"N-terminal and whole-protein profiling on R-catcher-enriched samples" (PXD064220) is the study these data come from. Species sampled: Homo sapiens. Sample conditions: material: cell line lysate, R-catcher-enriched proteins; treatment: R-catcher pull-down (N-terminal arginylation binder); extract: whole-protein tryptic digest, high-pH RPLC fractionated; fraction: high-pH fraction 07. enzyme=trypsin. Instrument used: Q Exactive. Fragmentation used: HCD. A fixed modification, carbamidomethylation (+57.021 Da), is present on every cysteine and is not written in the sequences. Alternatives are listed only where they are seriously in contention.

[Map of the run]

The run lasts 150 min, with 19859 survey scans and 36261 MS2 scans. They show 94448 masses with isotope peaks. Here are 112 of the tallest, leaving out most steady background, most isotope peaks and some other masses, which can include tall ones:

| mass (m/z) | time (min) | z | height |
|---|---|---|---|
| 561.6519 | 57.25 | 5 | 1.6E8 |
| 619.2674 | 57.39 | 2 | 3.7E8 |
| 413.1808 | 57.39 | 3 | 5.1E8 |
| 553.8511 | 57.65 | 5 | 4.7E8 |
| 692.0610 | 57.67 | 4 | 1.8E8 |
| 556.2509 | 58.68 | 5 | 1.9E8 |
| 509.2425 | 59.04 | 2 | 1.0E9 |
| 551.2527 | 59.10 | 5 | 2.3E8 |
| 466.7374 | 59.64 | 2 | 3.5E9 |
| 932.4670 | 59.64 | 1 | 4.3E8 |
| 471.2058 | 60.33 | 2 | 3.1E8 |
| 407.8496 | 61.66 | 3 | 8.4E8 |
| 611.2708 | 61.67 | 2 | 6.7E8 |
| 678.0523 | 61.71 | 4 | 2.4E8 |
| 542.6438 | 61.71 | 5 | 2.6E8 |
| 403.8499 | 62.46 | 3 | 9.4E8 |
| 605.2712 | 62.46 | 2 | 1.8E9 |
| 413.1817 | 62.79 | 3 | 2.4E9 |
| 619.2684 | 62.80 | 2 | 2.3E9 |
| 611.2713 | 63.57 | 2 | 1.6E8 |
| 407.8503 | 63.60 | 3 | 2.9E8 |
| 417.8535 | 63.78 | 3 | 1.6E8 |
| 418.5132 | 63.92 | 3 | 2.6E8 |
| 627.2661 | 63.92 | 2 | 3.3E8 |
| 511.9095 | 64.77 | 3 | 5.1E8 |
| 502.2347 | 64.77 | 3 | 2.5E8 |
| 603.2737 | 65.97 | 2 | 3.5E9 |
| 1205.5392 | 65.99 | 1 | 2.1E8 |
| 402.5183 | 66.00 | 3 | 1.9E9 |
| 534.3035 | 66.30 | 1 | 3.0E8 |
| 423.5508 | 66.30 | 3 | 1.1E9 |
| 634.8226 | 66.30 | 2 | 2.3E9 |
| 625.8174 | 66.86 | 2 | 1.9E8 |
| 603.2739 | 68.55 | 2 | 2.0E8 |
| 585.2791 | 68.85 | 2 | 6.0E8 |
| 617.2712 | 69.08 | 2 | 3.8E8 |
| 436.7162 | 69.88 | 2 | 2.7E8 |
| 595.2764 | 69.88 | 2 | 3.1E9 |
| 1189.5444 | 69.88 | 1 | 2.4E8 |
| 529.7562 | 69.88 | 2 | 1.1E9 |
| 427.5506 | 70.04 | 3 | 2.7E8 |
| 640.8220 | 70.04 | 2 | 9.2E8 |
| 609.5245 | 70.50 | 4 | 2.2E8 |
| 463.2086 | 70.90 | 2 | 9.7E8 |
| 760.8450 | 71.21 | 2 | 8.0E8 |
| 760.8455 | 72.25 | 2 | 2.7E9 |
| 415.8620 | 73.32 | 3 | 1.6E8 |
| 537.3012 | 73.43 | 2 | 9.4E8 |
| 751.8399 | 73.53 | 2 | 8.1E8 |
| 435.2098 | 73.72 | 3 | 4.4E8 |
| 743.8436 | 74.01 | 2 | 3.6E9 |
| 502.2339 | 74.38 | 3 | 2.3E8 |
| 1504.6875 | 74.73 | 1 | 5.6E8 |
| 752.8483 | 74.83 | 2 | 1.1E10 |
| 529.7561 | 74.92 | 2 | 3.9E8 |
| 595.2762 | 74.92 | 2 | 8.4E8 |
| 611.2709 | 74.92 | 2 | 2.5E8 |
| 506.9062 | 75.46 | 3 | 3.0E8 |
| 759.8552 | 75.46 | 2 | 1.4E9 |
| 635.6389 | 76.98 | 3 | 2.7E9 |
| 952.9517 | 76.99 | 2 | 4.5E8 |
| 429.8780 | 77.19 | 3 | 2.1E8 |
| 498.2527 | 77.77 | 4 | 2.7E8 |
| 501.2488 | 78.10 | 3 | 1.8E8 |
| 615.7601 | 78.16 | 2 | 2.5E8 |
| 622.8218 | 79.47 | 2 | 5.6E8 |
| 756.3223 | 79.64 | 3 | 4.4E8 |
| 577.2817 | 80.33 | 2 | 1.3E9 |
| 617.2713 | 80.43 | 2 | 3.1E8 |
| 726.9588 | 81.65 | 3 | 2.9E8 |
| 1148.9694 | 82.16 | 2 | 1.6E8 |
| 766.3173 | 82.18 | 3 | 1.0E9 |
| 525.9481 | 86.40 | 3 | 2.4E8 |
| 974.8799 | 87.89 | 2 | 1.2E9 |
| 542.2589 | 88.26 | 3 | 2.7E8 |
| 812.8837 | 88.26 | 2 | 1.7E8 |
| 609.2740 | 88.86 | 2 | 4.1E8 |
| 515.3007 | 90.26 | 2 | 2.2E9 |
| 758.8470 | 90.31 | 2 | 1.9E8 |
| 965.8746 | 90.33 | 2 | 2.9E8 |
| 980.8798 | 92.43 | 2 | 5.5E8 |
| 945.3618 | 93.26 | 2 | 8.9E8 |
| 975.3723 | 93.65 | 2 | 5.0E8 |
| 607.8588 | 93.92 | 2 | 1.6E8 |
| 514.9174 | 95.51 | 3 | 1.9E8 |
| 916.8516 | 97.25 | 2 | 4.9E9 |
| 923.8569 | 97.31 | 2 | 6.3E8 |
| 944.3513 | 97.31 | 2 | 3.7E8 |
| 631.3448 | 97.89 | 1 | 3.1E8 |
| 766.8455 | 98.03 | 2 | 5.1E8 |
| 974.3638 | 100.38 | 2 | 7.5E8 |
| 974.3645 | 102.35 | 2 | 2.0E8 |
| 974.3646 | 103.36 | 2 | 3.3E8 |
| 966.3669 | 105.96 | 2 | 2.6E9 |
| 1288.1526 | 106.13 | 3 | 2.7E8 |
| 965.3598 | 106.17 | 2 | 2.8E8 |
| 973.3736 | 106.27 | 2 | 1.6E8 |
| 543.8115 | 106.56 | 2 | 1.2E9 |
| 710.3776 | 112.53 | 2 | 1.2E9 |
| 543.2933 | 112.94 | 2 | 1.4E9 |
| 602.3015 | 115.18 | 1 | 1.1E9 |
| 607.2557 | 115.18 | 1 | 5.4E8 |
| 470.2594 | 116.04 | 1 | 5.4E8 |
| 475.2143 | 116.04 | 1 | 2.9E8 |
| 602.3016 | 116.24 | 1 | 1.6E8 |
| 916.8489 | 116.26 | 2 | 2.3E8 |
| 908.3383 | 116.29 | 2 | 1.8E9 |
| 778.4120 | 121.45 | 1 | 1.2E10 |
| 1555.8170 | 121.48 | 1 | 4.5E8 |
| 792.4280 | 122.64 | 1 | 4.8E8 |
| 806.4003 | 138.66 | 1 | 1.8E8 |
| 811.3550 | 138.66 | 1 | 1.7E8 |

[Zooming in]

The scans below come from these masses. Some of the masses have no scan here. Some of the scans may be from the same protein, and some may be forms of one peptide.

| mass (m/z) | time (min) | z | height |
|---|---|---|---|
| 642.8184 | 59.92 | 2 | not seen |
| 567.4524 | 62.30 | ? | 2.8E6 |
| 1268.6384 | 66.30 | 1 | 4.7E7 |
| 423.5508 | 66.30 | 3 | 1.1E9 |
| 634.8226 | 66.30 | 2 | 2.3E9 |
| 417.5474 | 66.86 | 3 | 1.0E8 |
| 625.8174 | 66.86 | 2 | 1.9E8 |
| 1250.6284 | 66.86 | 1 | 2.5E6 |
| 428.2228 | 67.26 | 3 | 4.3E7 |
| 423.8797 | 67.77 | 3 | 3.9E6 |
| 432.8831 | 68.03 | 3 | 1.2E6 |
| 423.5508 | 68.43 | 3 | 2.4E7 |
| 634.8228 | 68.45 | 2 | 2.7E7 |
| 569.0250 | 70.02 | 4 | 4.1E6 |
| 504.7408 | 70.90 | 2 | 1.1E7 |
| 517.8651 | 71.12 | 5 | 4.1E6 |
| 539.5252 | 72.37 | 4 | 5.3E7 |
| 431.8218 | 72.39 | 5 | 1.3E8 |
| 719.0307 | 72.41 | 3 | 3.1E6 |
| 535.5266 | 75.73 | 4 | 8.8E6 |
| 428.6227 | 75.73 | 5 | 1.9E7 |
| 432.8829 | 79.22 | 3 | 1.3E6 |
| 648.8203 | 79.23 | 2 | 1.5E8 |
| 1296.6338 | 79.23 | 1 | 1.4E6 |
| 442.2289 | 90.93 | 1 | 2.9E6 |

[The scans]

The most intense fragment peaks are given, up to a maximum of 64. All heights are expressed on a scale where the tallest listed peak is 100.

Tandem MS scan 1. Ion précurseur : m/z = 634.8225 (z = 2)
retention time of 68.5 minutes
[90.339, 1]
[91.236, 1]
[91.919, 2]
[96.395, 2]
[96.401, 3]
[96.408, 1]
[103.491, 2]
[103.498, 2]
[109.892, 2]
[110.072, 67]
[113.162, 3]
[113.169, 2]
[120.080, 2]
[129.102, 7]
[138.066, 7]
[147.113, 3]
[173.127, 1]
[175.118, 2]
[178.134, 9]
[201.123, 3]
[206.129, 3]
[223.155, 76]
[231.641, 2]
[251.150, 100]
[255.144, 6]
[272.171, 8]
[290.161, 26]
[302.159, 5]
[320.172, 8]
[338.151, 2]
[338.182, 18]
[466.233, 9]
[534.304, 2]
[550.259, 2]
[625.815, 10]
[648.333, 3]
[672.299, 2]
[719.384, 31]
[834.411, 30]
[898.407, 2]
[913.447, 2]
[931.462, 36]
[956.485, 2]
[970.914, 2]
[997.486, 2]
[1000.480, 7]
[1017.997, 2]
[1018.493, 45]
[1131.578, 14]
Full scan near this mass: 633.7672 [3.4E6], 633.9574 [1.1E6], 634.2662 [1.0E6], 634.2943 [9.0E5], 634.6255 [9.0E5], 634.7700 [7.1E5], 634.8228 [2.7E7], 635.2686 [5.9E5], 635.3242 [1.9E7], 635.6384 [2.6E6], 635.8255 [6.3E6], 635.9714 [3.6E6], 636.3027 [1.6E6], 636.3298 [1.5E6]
Assigned peaks:
mz,ion
175.12,y1
272.17,y2
534.30,y4
719.38,y6
834.41,y7
931.46,y8
466.23,y8 2+
1018.49,y9
1131.58,y10
251.15,b2
338.18,b3
550.26,b5
898.41,b8
997.49,b9
255.14,y2-NH3
913.45,y8-H2O
1000.48,y9-H2O
320.17,b3-H2O
223.16,a2
625.82,precursor-H2O 2+
173.13,int(LS-CO)
201.12,int(LS)
110.07,imm. H
Ranking:
1. HLSPDGQYVPR [99%]

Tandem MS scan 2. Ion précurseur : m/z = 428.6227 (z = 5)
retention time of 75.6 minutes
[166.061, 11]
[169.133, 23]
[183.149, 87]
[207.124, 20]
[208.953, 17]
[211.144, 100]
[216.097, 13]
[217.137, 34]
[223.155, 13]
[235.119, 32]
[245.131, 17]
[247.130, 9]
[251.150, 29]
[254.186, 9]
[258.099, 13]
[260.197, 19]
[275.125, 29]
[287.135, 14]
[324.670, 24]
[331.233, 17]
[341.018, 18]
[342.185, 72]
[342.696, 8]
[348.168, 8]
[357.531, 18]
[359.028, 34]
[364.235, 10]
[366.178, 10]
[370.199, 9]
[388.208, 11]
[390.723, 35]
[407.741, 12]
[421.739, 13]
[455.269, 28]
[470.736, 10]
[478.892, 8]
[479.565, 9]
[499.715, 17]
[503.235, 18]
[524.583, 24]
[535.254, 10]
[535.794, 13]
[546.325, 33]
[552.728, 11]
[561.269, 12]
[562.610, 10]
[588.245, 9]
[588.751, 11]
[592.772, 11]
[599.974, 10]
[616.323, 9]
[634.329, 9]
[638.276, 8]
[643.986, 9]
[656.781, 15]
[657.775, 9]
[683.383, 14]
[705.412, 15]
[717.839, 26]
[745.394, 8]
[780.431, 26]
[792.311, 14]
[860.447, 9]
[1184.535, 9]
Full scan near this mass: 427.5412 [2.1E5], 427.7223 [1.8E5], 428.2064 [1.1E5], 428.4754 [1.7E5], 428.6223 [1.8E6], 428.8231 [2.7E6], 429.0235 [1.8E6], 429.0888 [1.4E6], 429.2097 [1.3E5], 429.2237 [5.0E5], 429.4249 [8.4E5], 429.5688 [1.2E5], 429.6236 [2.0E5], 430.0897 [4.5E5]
Assigned peaks:
mz,ion
260.20,y2
331.23,y3
546.33,y5
683.38,y6
780.43,y7
390.72,y7 2+
470.74,y8 2+
535.25,y9 2+
1184.54,y10
592.77,y10 2+
717.84,y12 2+
524.58,y13 3+
599.97,y15 3+
211.14,b2
342.19,b3
455.27,b4
705.41,b6
421.74,b7 2+
535.79,b9 2+
357.53,b9 3+
183.15,a2
207.12,int(PH-CO)
216.10,int(SQ)
217.14,int(LM-CO)
223.16,int(IH-CO)
235.12,int(PH)
245.13,int(LM)
247.13,int(HH-CO)
251.15,int(IH)
275.13,int(HH)
287.14,int(SQA)
364.24,int(IIH)
366.18,int(HLD)
388.21,int(IHH)
503.24,int(HHLD)
634.33,int(PHSQAL)
Ranking:
1. PLMIIHHLDECPHSQALK [99%]

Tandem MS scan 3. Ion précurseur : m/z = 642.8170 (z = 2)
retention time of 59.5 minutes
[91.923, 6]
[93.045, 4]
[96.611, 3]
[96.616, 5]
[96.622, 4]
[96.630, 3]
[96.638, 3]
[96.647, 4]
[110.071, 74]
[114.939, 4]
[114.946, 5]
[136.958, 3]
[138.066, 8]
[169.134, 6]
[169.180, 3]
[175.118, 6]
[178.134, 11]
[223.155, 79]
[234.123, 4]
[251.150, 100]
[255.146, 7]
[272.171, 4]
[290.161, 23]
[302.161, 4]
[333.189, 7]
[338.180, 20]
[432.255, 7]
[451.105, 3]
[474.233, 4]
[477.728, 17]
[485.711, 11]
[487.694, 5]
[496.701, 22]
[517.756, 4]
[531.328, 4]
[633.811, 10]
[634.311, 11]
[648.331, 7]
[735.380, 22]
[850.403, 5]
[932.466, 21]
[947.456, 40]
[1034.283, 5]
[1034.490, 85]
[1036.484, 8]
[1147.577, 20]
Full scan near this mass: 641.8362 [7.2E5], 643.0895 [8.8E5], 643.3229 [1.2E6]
Assigned peaks: -
Ranking: unidentified

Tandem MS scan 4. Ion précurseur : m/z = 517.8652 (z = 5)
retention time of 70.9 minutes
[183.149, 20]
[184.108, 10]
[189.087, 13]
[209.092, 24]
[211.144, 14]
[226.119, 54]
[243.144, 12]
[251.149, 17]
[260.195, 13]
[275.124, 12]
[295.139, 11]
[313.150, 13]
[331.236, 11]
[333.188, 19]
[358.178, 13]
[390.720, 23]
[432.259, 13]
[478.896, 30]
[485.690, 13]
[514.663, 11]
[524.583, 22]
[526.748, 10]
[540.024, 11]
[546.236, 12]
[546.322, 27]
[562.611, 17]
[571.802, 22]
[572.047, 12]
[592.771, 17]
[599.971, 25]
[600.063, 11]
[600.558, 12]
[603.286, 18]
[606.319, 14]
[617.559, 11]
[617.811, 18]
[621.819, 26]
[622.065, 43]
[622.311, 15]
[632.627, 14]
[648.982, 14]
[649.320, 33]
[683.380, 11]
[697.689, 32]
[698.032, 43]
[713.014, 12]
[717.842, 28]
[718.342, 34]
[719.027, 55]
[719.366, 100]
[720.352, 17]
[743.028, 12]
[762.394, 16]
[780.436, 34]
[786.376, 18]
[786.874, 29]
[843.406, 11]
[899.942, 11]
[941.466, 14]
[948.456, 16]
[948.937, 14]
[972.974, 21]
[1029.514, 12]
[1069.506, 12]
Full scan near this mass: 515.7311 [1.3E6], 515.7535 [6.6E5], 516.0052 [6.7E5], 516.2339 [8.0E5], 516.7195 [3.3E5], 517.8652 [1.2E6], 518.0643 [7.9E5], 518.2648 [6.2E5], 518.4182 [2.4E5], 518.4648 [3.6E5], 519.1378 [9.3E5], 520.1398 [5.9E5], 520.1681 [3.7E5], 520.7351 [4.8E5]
Against scan 2, this peptide measures about 446.21 Da heavier. Shared peaks include that scan's y5, y6, y7, y7 2+, y10 2+, y12 2+, y13 3+ and y15 3+.
Assigned peaks:
mz,ion
260.20,y2
331.24,y3
546.32,y5
683.38,y6
780.44,y7
390.72,y7 2+
1069.51,y9
592.77,y10 2+
649.32,y11 2+
717.84,y12 2+
478.90,y12 3+
786.38,y13 2+
524.58,y13 3+
599.97,y15 3+
972.97,y16 2+
648.98,y16 3+
1029.51,y17 2+
719.03,y18 3+
189.09,b2
333.19,y6-H2O 2+
526.75,y9-NH3 2+
358.18,int(PLM[+15.9949])
718.34,y12 2+ isotope
719.37,y18 3+ isotope
786.87,y13 2+ isotope
Ranking:
1. TSNKPLM[+15.9949]IIHHLDECPHSQALK [99%]

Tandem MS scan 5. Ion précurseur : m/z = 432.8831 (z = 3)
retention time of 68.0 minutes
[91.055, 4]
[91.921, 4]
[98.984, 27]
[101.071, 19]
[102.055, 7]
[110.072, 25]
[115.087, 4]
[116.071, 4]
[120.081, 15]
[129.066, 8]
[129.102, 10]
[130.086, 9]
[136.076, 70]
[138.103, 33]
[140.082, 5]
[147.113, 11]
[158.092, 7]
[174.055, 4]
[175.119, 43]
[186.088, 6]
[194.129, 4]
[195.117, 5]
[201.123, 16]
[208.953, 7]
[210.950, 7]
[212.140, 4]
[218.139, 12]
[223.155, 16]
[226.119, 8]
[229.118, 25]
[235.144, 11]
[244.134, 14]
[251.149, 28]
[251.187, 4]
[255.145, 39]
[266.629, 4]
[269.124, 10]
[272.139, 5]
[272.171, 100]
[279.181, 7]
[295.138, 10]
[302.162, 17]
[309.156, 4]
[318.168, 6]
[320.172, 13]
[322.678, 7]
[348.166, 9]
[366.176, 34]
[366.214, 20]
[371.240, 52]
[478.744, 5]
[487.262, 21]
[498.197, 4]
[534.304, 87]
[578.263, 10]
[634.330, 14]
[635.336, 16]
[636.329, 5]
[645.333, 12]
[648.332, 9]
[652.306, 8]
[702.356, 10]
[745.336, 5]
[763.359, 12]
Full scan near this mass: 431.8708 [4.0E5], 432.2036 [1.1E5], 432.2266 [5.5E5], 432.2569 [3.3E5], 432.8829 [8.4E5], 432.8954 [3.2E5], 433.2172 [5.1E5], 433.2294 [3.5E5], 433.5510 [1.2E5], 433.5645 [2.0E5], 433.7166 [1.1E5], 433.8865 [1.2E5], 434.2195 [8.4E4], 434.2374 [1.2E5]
Relative to scan 1, the neutral mass is about 28.00 Da heavier. Shared peaks include scan 1's b2, y1, y2 and y4. Moved by the same mass: scan 1's b3 to 366.18, b5 to 578.26.
Assigned peaks:
mz,ion
175.12,y1
272.17,y2
371.24,y3
534.30,y4
251.15,b2
366.18,b3
578.26,b5
158.09,y1-NH3
255.15,y2-NH3
645.33,y5-NH3
702.36,y6-NH3
348.17,b3-H2O
223.16,a2
186.09,int(GQ)
201.12,int(LS[+27.9949]-CO)
229.12,int(LS[+27.9949])
101.07,imm. Q
110.07,imm. H
136.08,imm. Y
Ranking:
1. HLS[+27.9949]PDGQYVPR [60%]
2. [+27.9949]-HLSPDGQYVPR [25%]
Too few site-determining ions to place the modification firmly.

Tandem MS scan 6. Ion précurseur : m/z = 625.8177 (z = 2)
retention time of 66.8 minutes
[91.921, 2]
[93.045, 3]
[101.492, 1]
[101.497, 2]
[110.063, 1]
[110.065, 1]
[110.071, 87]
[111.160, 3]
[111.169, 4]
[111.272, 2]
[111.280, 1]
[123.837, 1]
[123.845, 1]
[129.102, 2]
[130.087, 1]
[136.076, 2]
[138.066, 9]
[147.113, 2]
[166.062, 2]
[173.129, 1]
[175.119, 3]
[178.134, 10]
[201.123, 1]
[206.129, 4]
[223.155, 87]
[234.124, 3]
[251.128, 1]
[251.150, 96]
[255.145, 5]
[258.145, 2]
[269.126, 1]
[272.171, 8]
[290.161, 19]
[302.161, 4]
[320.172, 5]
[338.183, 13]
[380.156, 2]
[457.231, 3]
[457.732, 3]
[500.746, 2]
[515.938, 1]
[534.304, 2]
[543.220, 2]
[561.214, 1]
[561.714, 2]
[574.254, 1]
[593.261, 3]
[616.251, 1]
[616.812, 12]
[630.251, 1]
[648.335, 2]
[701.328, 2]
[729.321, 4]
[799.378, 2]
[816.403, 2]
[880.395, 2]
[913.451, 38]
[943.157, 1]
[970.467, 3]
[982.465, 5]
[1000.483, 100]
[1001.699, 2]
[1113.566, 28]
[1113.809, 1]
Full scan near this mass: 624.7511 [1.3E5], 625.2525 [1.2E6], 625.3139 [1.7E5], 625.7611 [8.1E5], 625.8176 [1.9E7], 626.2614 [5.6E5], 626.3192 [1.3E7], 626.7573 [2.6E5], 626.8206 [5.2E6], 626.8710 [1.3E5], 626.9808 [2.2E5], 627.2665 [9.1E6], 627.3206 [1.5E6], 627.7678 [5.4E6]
Relative to scan 1, the neutral mass is about 18.01 Da lighter. Recurring here: that scan's b2, b3, y1, y2 and y4. Shifted by that mass, divided by the ion's charge: scan 1's b8 to 880.40, y7 to 816.40, y8 to 913.45, y8 2+ to 457.23, y9 to 1000.48.
Assigned peaks:
mz,ion
175.12,y1
272.17,y2
534.30,y4
816.40,y7
913.45,y8
457.23,y8 2+
1000.48,y9
500.75,y9 2+
1113.57,y10
251.15,b2
338.18,b3
880.40,b8
255.15,y2-NH3
799.38,y7-NH3
982.47,y9-H2O
320.17,b3-H2O
223.16,a2
616.81,precursor-H2O 2+
173.13,int(LS-CO)
201.12,int(LS)
380.16,int(PD[-18.0106]GQ)
543.22,int(PD[-18.0106]GQY)
110.07,imm. H
136.08,imm. Y
457.73,y8 2+ isotope
Ranking:
1. HLSPD[-18.0106]GQYVPR [85%]
2. anything else [15%]

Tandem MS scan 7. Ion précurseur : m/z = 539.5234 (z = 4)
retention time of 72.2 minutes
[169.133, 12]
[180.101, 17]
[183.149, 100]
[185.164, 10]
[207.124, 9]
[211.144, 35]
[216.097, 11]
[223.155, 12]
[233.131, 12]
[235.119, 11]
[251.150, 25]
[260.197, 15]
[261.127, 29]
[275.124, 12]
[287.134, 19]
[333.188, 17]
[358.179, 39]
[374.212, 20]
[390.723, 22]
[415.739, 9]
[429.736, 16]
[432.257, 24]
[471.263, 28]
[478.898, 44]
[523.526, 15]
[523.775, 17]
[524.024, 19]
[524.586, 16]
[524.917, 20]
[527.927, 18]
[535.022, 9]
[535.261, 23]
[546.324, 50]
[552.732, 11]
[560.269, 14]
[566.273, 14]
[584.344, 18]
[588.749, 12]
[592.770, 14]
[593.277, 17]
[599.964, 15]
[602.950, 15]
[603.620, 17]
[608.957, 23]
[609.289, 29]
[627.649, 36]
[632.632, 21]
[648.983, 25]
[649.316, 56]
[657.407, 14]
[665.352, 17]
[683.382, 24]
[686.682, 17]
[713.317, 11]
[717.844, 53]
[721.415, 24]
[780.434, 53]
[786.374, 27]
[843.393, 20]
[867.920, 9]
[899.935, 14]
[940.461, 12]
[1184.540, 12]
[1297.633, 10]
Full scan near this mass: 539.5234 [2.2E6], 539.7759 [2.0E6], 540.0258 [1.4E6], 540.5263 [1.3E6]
Against scan 2, the neutral mass is about 15.99 Da heavier. Shared peaks include that scan's y7, y7 2+, y9 2+, y10, y10 2+, y12 2+, y13 3+ and y15 3+. Moved by the same mass, divided by the ion's charge: scan 2's b3 to 358.18, b4 to 471.26, b6 to 721.42, b7 2+ to 429.74.
Assigned peaks:
mz,ion
260.20,y2
546.32,y5
683.38,y6
780.43,y7
390.72,y7 2+
940.46,y8
535.26,y9 2+
1184.54,y10
592.77,y10 2+
1297.63,y11
649.32,y11 2+
717.84,y12 2+
478.90,y12 3+
786.37,y13 2+
524.59,y13 3+
599.96,y15 3+
648.98,y16 3+
686.68,y17 3+
211.14,b2
358.18,b3
471.26,b4
584.34,b5
721.42,b6
429.74,b7 2+
566.27,b14 3+
608.96,b15 3+
632.63,b16 3+
333.19,y6-H2O 2+
657.41,b6-CH4SO
183.15,a2
523.53,precursor-CH4SO 4+
535.02,precursor-H2O 4+
207.12,int(PH-CO)
216.10,int(SQ)
223.16,int(IH-CO)
233.13,int(LM[+15.9949]-CO)
235.12,int(PH)
251.15,int(IH)
261.13,int(LM[+15.9949])
275.12,int(HH)
287.13,int(SQA)
374.21,int(LM[+15.9949]I)
523.78,precursor-CH4SO 4+ isotope
524.02,precursor-CH4SO 4+ 2nd isotope
524.92,y13 3+ isotope
593.28,y10 2+ isotope
609.29,b15 3+ isotope
Ranking:
1. PLM[+15.9949]IIHHLDECPHSQALK [99%]

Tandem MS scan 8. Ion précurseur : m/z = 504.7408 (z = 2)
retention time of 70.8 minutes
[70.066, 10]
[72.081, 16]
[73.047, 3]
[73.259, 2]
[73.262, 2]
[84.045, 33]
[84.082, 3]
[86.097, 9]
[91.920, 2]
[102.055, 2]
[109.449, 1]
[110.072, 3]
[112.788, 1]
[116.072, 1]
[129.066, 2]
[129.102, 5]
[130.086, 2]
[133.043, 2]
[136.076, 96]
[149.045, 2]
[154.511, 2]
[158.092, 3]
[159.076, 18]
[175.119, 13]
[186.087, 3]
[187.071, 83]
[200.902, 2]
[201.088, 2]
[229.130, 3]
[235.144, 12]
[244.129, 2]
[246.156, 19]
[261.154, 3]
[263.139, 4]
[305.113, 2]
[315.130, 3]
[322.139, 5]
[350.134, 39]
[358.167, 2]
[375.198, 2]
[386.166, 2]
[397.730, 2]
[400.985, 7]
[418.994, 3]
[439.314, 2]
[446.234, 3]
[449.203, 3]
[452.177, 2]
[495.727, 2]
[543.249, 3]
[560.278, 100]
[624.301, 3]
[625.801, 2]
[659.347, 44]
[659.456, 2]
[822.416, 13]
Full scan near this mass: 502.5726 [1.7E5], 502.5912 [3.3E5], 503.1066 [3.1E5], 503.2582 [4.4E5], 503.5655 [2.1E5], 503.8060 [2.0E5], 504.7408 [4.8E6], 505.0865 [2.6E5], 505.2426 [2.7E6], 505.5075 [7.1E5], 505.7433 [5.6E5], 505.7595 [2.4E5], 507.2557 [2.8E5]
Assigned peaks:
mz,ion
175.12,y1
659.35,y6
822.42,y7
187.07,b2
350.13,b3
158.09,y1-NH3
159.08,a2
322.14,a3
186.09,int(NA)
84.05,imm. E-H2O
86.10,imm. L/I
102.06,imm. E
136.08,imm. Y
Ranking:
1. GEYNAADLR [65%]
2. anything else [35%]

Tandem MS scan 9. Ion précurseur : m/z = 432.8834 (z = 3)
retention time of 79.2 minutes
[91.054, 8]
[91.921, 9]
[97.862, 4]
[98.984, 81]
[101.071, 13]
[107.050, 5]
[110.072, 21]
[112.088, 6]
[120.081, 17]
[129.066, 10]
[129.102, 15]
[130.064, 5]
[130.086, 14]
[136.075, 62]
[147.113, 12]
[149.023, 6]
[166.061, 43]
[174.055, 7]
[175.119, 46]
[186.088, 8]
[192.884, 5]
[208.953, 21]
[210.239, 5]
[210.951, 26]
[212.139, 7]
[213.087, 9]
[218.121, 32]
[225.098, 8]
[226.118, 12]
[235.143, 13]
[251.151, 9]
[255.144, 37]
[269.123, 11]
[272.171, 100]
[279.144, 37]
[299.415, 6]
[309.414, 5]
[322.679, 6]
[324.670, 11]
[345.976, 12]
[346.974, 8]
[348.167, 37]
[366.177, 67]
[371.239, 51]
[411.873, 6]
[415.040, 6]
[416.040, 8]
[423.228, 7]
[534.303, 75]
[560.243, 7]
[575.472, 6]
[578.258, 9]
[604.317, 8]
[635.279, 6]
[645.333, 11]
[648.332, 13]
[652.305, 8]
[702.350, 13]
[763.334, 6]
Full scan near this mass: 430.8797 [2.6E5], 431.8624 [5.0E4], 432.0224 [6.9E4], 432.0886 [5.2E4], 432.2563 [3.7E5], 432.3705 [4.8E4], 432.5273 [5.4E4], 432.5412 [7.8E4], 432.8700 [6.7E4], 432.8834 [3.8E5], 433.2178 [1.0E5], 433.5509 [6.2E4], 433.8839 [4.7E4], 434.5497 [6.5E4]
Relative to scan 1, the neutral mass is about 28.00 Da heavier. The peaks in common include scan 1's y1, y2 and y4. Moved by the same mass: that scan's b2 to 279.14, b3 to 366.18, b5 to 578.26.
Assigned peaks:
mz,ion
175.12,y1
272.17,y2
371.24,y3
534.30,y4
166.06,b1
279.14,b2
366.18,b3
578.26,b5
635.28,b6
763.33,b7
255.14,y2-NH3
645.33,y5-NH3
702.35,y6-NH3
348.17,b3-H2O
560.24,b5-H2O
251.15,a2
186.09,int(GQ)
213.09,int(PD)
101.07,imm. Q
110.07,imm. H
112.09,imm. R-NH3
136.08,imm. Y
Ranking:
1. [+27.9949]-HLSPDGQYVPR [85%]
2. anything else [15%]

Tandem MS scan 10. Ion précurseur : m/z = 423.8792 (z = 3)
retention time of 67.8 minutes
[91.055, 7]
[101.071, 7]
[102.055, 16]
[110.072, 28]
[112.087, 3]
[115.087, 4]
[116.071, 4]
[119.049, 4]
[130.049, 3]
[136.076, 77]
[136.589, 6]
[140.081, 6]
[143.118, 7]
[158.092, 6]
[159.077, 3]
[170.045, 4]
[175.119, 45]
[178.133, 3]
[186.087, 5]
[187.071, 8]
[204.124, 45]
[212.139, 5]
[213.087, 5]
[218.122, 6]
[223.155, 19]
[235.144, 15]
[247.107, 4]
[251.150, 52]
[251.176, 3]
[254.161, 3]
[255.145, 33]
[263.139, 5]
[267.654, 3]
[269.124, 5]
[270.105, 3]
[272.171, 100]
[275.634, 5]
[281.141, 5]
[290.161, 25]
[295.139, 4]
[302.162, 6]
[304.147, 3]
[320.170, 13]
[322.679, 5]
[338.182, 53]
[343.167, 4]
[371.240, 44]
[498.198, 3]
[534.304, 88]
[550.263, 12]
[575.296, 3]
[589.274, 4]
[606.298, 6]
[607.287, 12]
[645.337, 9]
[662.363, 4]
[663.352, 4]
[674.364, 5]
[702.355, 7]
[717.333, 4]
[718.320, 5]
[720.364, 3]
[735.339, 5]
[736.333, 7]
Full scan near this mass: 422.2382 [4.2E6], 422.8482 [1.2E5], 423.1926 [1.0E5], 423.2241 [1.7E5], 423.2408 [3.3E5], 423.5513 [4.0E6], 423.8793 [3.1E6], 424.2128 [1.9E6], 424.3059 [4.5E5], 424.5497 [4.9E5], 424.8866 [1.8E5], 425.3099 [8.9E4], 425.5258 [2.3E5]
Compared with scan 1, this peptide measures about 0.99 Da heavier. Recurring here: that scan's b2, b3, b5, y1, y2 and y4. Shifted by that mass: scan 1's y6 to 720.36.
Assigned peaks:
mz,ion
175.12,y1
272.17,y2
136.59,y2 2+
371.24,y3
534.30,y4
267.65,y4 2+
663.35,y5
720.36,y6
251.15,b2
338.18,b3
218.12,b4 2+
550.26,b5
275.63,b5 2+
607.29,b6
304.15,b6 2+
736.33,b7
158.09,y1-NH3
254.16,y2-H2O
255.15,y2-NH3
320.17,b3-H2O
589.27,b6-H2O
295.14,b6-H2O 2+
718.32,b7-H2O
223.16,a2
159.08,int(GQ[+0.9840]-CO)
187.07,int(GQ[+0.9840])
213.09,int(PD)
235.14,int(YV-CO)
263.14,int(YV)
110.07,imm. H
112.09,imm. R-NH3
136.08,imm. Y
Ranking:
1. HLSPDGQ[+0.9840]YVPR [95%]

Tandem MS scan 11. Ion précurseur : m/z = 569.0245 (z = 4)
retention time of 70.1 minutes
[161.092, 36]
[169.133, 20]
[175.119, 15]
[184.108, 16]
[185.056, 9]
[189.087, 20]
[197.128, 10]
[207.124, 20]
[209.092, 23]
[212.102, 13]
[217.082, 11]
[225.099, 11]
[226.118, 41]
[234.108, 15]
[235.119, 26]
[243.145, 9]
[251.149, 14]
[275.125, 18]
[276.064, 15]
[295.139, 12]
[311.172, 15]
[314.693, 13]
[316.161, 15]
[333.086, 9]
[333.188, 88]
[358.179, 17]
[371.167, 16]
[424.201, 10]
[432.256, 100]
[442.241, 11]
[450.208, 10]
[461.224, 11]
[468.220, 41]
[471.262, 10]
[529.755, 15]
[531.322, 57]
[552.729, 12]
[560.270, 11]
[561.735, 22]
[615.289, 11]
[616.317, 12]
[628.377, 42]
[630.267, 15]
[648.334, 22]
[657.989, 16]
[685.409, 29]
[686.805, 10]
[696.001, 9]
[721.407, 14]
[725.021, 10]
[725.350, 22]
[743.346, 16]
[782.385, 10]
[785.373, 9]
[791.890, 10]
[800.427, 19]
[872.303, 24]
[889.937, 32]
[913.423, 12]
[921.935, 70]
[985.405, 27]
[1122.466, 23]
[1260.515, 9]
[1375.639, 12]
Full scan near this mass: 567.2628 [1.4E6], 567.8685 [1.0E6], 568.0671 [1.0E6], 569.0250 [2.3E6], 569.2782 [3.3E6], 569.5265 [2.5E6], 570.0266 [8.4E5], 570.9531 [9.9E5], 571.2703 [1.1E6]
Compared with scan 4, the neutral mass is about 312.22 Da lighter. The peaks in common include scan 4's b2. Shifted by that mass, divided by the ion's charge: that scan's y5 to 234.11 (y2 here), y6 to 371.17 (y3 here), y7 to 468.22 (y4 here), y12 2+ to 561.74 (y9 2+ here), y13 2+ to 630.27 (y10 2+ here).
Assigned peaks:
mz,ion
234.11,y2
371.17,y3
468.22,y4
985.41,y8
1122.47,y9
561.74,y9 2+
630.27,y10 2+
686.81,y11 2+
743.35,y12 2+
921.94,y15 2+
189.09,b2
217.08,y2-NH3
450.21,y4-H2O
552.73,y9-H2O 2+
889.94,y15-CH4SO 2+
913.42,y15-NH3 2+
442.24,b8-H2O 2+
161.09,a2
358.18,int(PLM[+15.9949])
471.26,int(PLM[+15.9949]I)
721.41,int(PLM[+15.9949]IIH)
Ranking:
1. TSNKPLM[+15.9949]IIHHLDECPHSQ [98%]

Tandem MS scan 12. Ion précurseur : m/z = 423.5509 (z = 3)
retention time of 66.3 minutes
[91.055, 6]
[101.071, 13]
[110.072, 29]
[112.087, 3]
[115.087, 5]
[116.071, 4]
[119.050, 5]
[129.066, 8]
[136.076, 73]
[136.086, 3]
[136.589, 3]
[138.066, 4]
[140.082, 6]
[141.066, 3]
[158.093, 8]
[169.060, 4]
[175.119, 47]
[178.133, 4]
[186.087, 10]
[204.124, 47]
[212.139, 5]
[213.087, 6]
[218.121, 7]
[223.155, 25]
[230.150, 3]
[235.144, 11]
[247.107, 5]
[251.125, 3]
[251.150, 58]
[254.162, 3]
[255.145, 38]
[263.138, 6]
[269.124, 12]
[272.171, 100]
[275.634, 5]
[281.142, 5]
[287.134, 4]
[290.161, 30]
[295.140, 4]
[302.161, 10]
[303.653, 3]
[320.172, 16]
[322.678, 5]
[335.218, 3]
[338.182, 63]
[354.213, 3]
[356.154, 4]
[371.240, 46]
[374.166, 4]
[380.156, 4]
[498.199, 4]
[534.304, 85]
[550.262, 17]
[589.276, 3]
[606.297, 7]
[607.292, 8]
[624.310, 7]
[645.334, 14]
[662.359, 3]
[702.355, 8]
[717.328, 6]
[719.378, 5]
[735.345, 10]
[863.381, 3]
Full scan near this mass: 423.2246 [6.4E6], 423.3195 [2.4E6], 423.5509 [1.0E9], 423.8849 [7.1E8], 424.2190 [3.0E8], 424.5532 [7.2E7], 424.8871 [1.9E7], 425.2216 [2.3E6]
The same neutral mass as scan 1, at another charge, but 2 min earlier. Recurring here: scan 1's b2, b3, b5, y1, y2, y4 and y6.
Assigned peaks:
mz,ion
175.12,y1
272.17,y2
136.59,y2 2+
371.24,y3
534.30,y4
662.36,y5
719.38,y6
251.15,b2
338.18,b3
218.12,b4 2+
550.26,b5
275.63,b5 2+
735.35,b7
158.09,y1-NH3
254.16,y2-H2O
255.15,y2-NH3
354.21,y3-NH3
645.33,y5-NH3
702.36,y6-NH3
320.17,b3-H2O
589.28,b6-H2O
295.14,b6-H2O 2+
717.33,b7-H2O
223.16,a2
186.09,int(GQ)
213.09,int(PD)
235.14,int(YV-CO)
263.14,int(YV)
101.07,imm. Q
110.07,imm. H
112.09,imm. R-NH3
136.08,imm. Y
Ranking:
1. HLSPDGQYVPR [99%]

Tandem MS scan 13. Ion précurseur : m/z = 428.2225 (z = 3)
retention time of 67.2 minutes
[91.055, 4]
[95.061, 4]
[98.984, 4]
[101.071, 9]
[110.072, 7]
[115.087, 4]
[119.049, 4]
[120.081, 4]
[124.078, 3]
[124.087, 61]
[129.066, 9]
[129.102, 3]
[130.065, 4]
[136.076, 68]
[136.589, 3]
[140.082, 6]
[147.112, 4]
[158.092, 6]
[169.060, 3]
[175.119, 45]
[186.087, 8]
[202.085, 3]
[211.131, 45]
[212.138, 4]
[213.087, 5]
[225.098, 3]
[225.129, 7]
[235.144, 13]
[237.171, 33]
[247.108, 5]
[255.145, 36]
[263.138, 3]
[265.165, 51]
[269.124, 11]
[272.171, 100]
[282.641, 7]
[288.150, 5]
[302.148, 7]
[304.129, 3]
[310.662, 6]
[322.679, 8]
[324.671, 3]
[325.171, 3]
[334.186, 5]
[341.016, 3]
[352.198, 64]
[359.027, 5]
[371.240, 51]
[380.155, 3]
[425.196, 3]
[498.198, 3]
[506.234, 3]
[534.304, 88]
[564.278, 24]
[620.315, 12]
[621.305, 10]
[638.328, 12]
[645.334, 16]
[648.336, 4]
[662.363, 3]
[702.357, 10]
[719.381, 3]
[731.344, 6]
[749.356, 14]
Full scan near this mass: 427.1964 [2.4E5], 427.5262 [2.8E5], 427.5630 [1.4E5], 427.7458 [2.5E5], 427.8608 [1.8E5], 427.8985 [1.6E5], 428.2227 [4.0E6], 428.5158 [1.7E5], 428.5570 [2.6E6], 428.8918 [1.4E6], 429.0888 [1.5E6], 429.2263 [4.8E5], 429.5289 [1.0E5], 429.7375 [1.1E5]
Assigned peaks: -
Ranking: no peptide assigned

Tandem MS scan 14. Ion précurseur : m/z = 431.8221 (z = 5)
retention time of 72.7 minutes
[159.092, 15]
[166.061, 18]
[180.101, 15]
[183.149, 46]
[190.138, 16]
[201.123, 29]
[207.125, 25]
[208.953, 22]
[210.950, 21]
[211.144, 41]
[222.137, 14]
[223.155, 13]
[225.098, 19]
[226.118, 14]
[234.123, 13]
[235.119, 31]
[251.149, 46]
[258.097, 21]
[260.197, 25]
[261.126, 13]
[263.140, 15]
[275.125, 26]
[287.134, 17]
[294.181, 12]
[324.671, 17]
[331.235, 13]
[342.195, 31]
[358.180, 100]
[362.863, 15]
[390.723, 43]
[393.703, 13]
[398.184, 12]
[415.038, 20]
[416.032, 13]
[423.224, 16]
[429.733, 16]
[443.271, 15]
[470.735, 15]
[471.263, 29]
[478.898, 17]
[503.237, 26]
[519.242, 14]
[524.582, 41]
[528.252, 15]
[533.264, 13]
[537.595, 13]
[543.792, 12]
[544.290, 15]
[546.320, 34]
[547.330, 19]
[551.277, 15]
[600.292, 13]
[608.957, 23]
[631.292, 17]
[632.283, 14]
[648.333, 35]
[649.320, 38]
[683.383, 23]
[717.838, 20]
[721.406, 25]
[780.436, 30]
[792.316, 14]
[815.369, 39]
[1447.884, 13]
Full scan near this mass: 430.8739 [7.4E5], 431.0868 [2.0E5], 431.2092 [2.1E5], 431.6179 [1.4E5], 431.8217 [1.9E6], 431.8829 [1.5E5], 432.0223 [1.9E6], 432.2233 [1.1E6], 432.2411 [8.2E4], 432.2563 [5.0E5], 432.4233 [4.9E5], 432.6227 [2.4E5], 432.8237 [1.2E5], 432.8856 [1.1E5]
The same neutral mass as scan 7, in a different charge state. Recurring here: that scan's y5, y6, y7, y7 2+, y11 2+, y12 2+, y12 3+ and y13 3+.
Assigned peaks:
mz,ion
260.20,y2
331.24,y3
546.32,y5
683.38,y6
342.20,y6 2+
780.44,y7
390.72,y7 2+
470.74,y8 2+
649.32,y11 2+
717.84,y12 2+
478.90,y12 3+
524.58,y13 3+
211.14,b2
358.18,b3
471.26,b4
721.41,b6
429.73,b7 2+
543.79,b9 2+
362.86,b9 3+
608.96,b15 3+
294.18,b3-CH4SO
183.15,a2
443.27,a4
207.13,int(PH-CO)
223.16,int(IH-CO)
225.10,int(HS)
235.12,int(PH)
251.15,int(IH)
261.13,int(LM[+15.9949])
275.13,int(HH)
287.13,int(SQA)
503.24,int(HHLD)
544.29,b9 2+ isotope
Ranking:
1. PLM[+15.9949]IIHHLDECPHSQALK [99%]

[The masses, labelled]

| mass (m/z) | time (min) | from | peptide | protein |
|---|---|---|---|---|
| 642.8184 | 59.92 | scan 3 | unlabelled | - |
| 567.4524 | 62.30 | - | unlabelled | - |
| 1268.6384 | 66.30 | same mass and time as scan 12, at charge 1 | HLSPDGQYVPR | AGR2 |
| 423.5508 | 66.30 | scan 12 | HLSPDGQYVPR | AGR2 |
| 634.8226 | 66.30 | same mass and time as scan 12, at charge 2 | HLSPDGQYVPR | AGR2 |
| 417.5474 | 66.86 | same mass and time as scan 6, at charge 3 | HLSPD[-18.0106]GQYVPR | AGR2 |
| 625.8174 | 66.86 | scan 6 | HLSPD[-18.0106]GQYVPR | AGR2 |
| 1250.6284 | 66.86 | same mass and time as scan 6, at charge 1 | HLSPD[-18.0106]GQYVPR | AGR2 |
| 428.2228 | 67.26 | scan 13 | unlabelled | - |
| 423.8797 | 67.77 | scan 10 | HLSPDGQ[+0.9840]YVPR | AGR2 |
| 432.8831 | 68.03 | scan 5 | HLS[+27.9949]PDGQYVPR (site uncertain) | AGR2 |
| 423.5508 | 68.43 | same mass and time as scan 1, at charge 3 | HLSPDGQYVPR | AGR2 |
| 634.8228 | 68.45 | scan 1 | HLSPDGQYVPR | AGR2 |
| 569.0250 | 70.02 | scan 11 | TSNKPLM[+15.9949]IIHHLDECPHSQ | AGR2 |
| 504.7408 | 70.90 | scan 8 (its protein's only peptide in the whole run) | GEYNAADLR (uncertain) | PCDHAC1, if the peptide is right (rests on one peptide) |
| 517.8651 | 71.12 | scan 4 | TSNKPLM[+15.9949]IIHHLDECPHSQALK | AGR2 |
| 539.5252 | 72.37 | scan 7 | PLM[+15.9949]IIHHLDECPHSQALK | AGR2 |
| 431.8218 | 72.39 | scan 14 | PLM[+15.9949]IIHHLDECPHSQALK | AGR2 |
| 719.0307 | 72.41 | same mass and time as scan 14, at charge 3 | PLM[+15.9949]IIHHLDECPHSQALK | AGR2 |
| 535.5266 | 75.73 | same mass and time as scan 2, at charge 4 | PLMIIHHLDECPHSQALK | AGR2 |
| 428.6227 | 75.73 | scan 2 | PLMIIHHLDECPHSQALK | AGR2 |
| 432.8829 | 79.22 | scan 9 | [+27.9949]-HLSPDGQYVPR | AGR2 |
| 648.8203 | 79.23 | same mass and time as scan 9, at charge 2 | [+27.9949]-HLSPDGQYVPR | AGR2 |
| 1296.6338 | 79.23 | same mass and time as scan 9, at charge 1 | [+27.9949]-HLSPDGQYVPR | AGR2 |
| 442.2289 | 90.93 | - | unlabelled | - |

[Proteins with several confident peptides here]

- Scans 1, 2, 4, 5, 6, 7, 9, 10, 11, 12 and 14: 4 peptides of Anterior gradient protein 2 homolog (AGR2, O95994). These scans cover residues 67-88 and 117-127 of its 175 residues.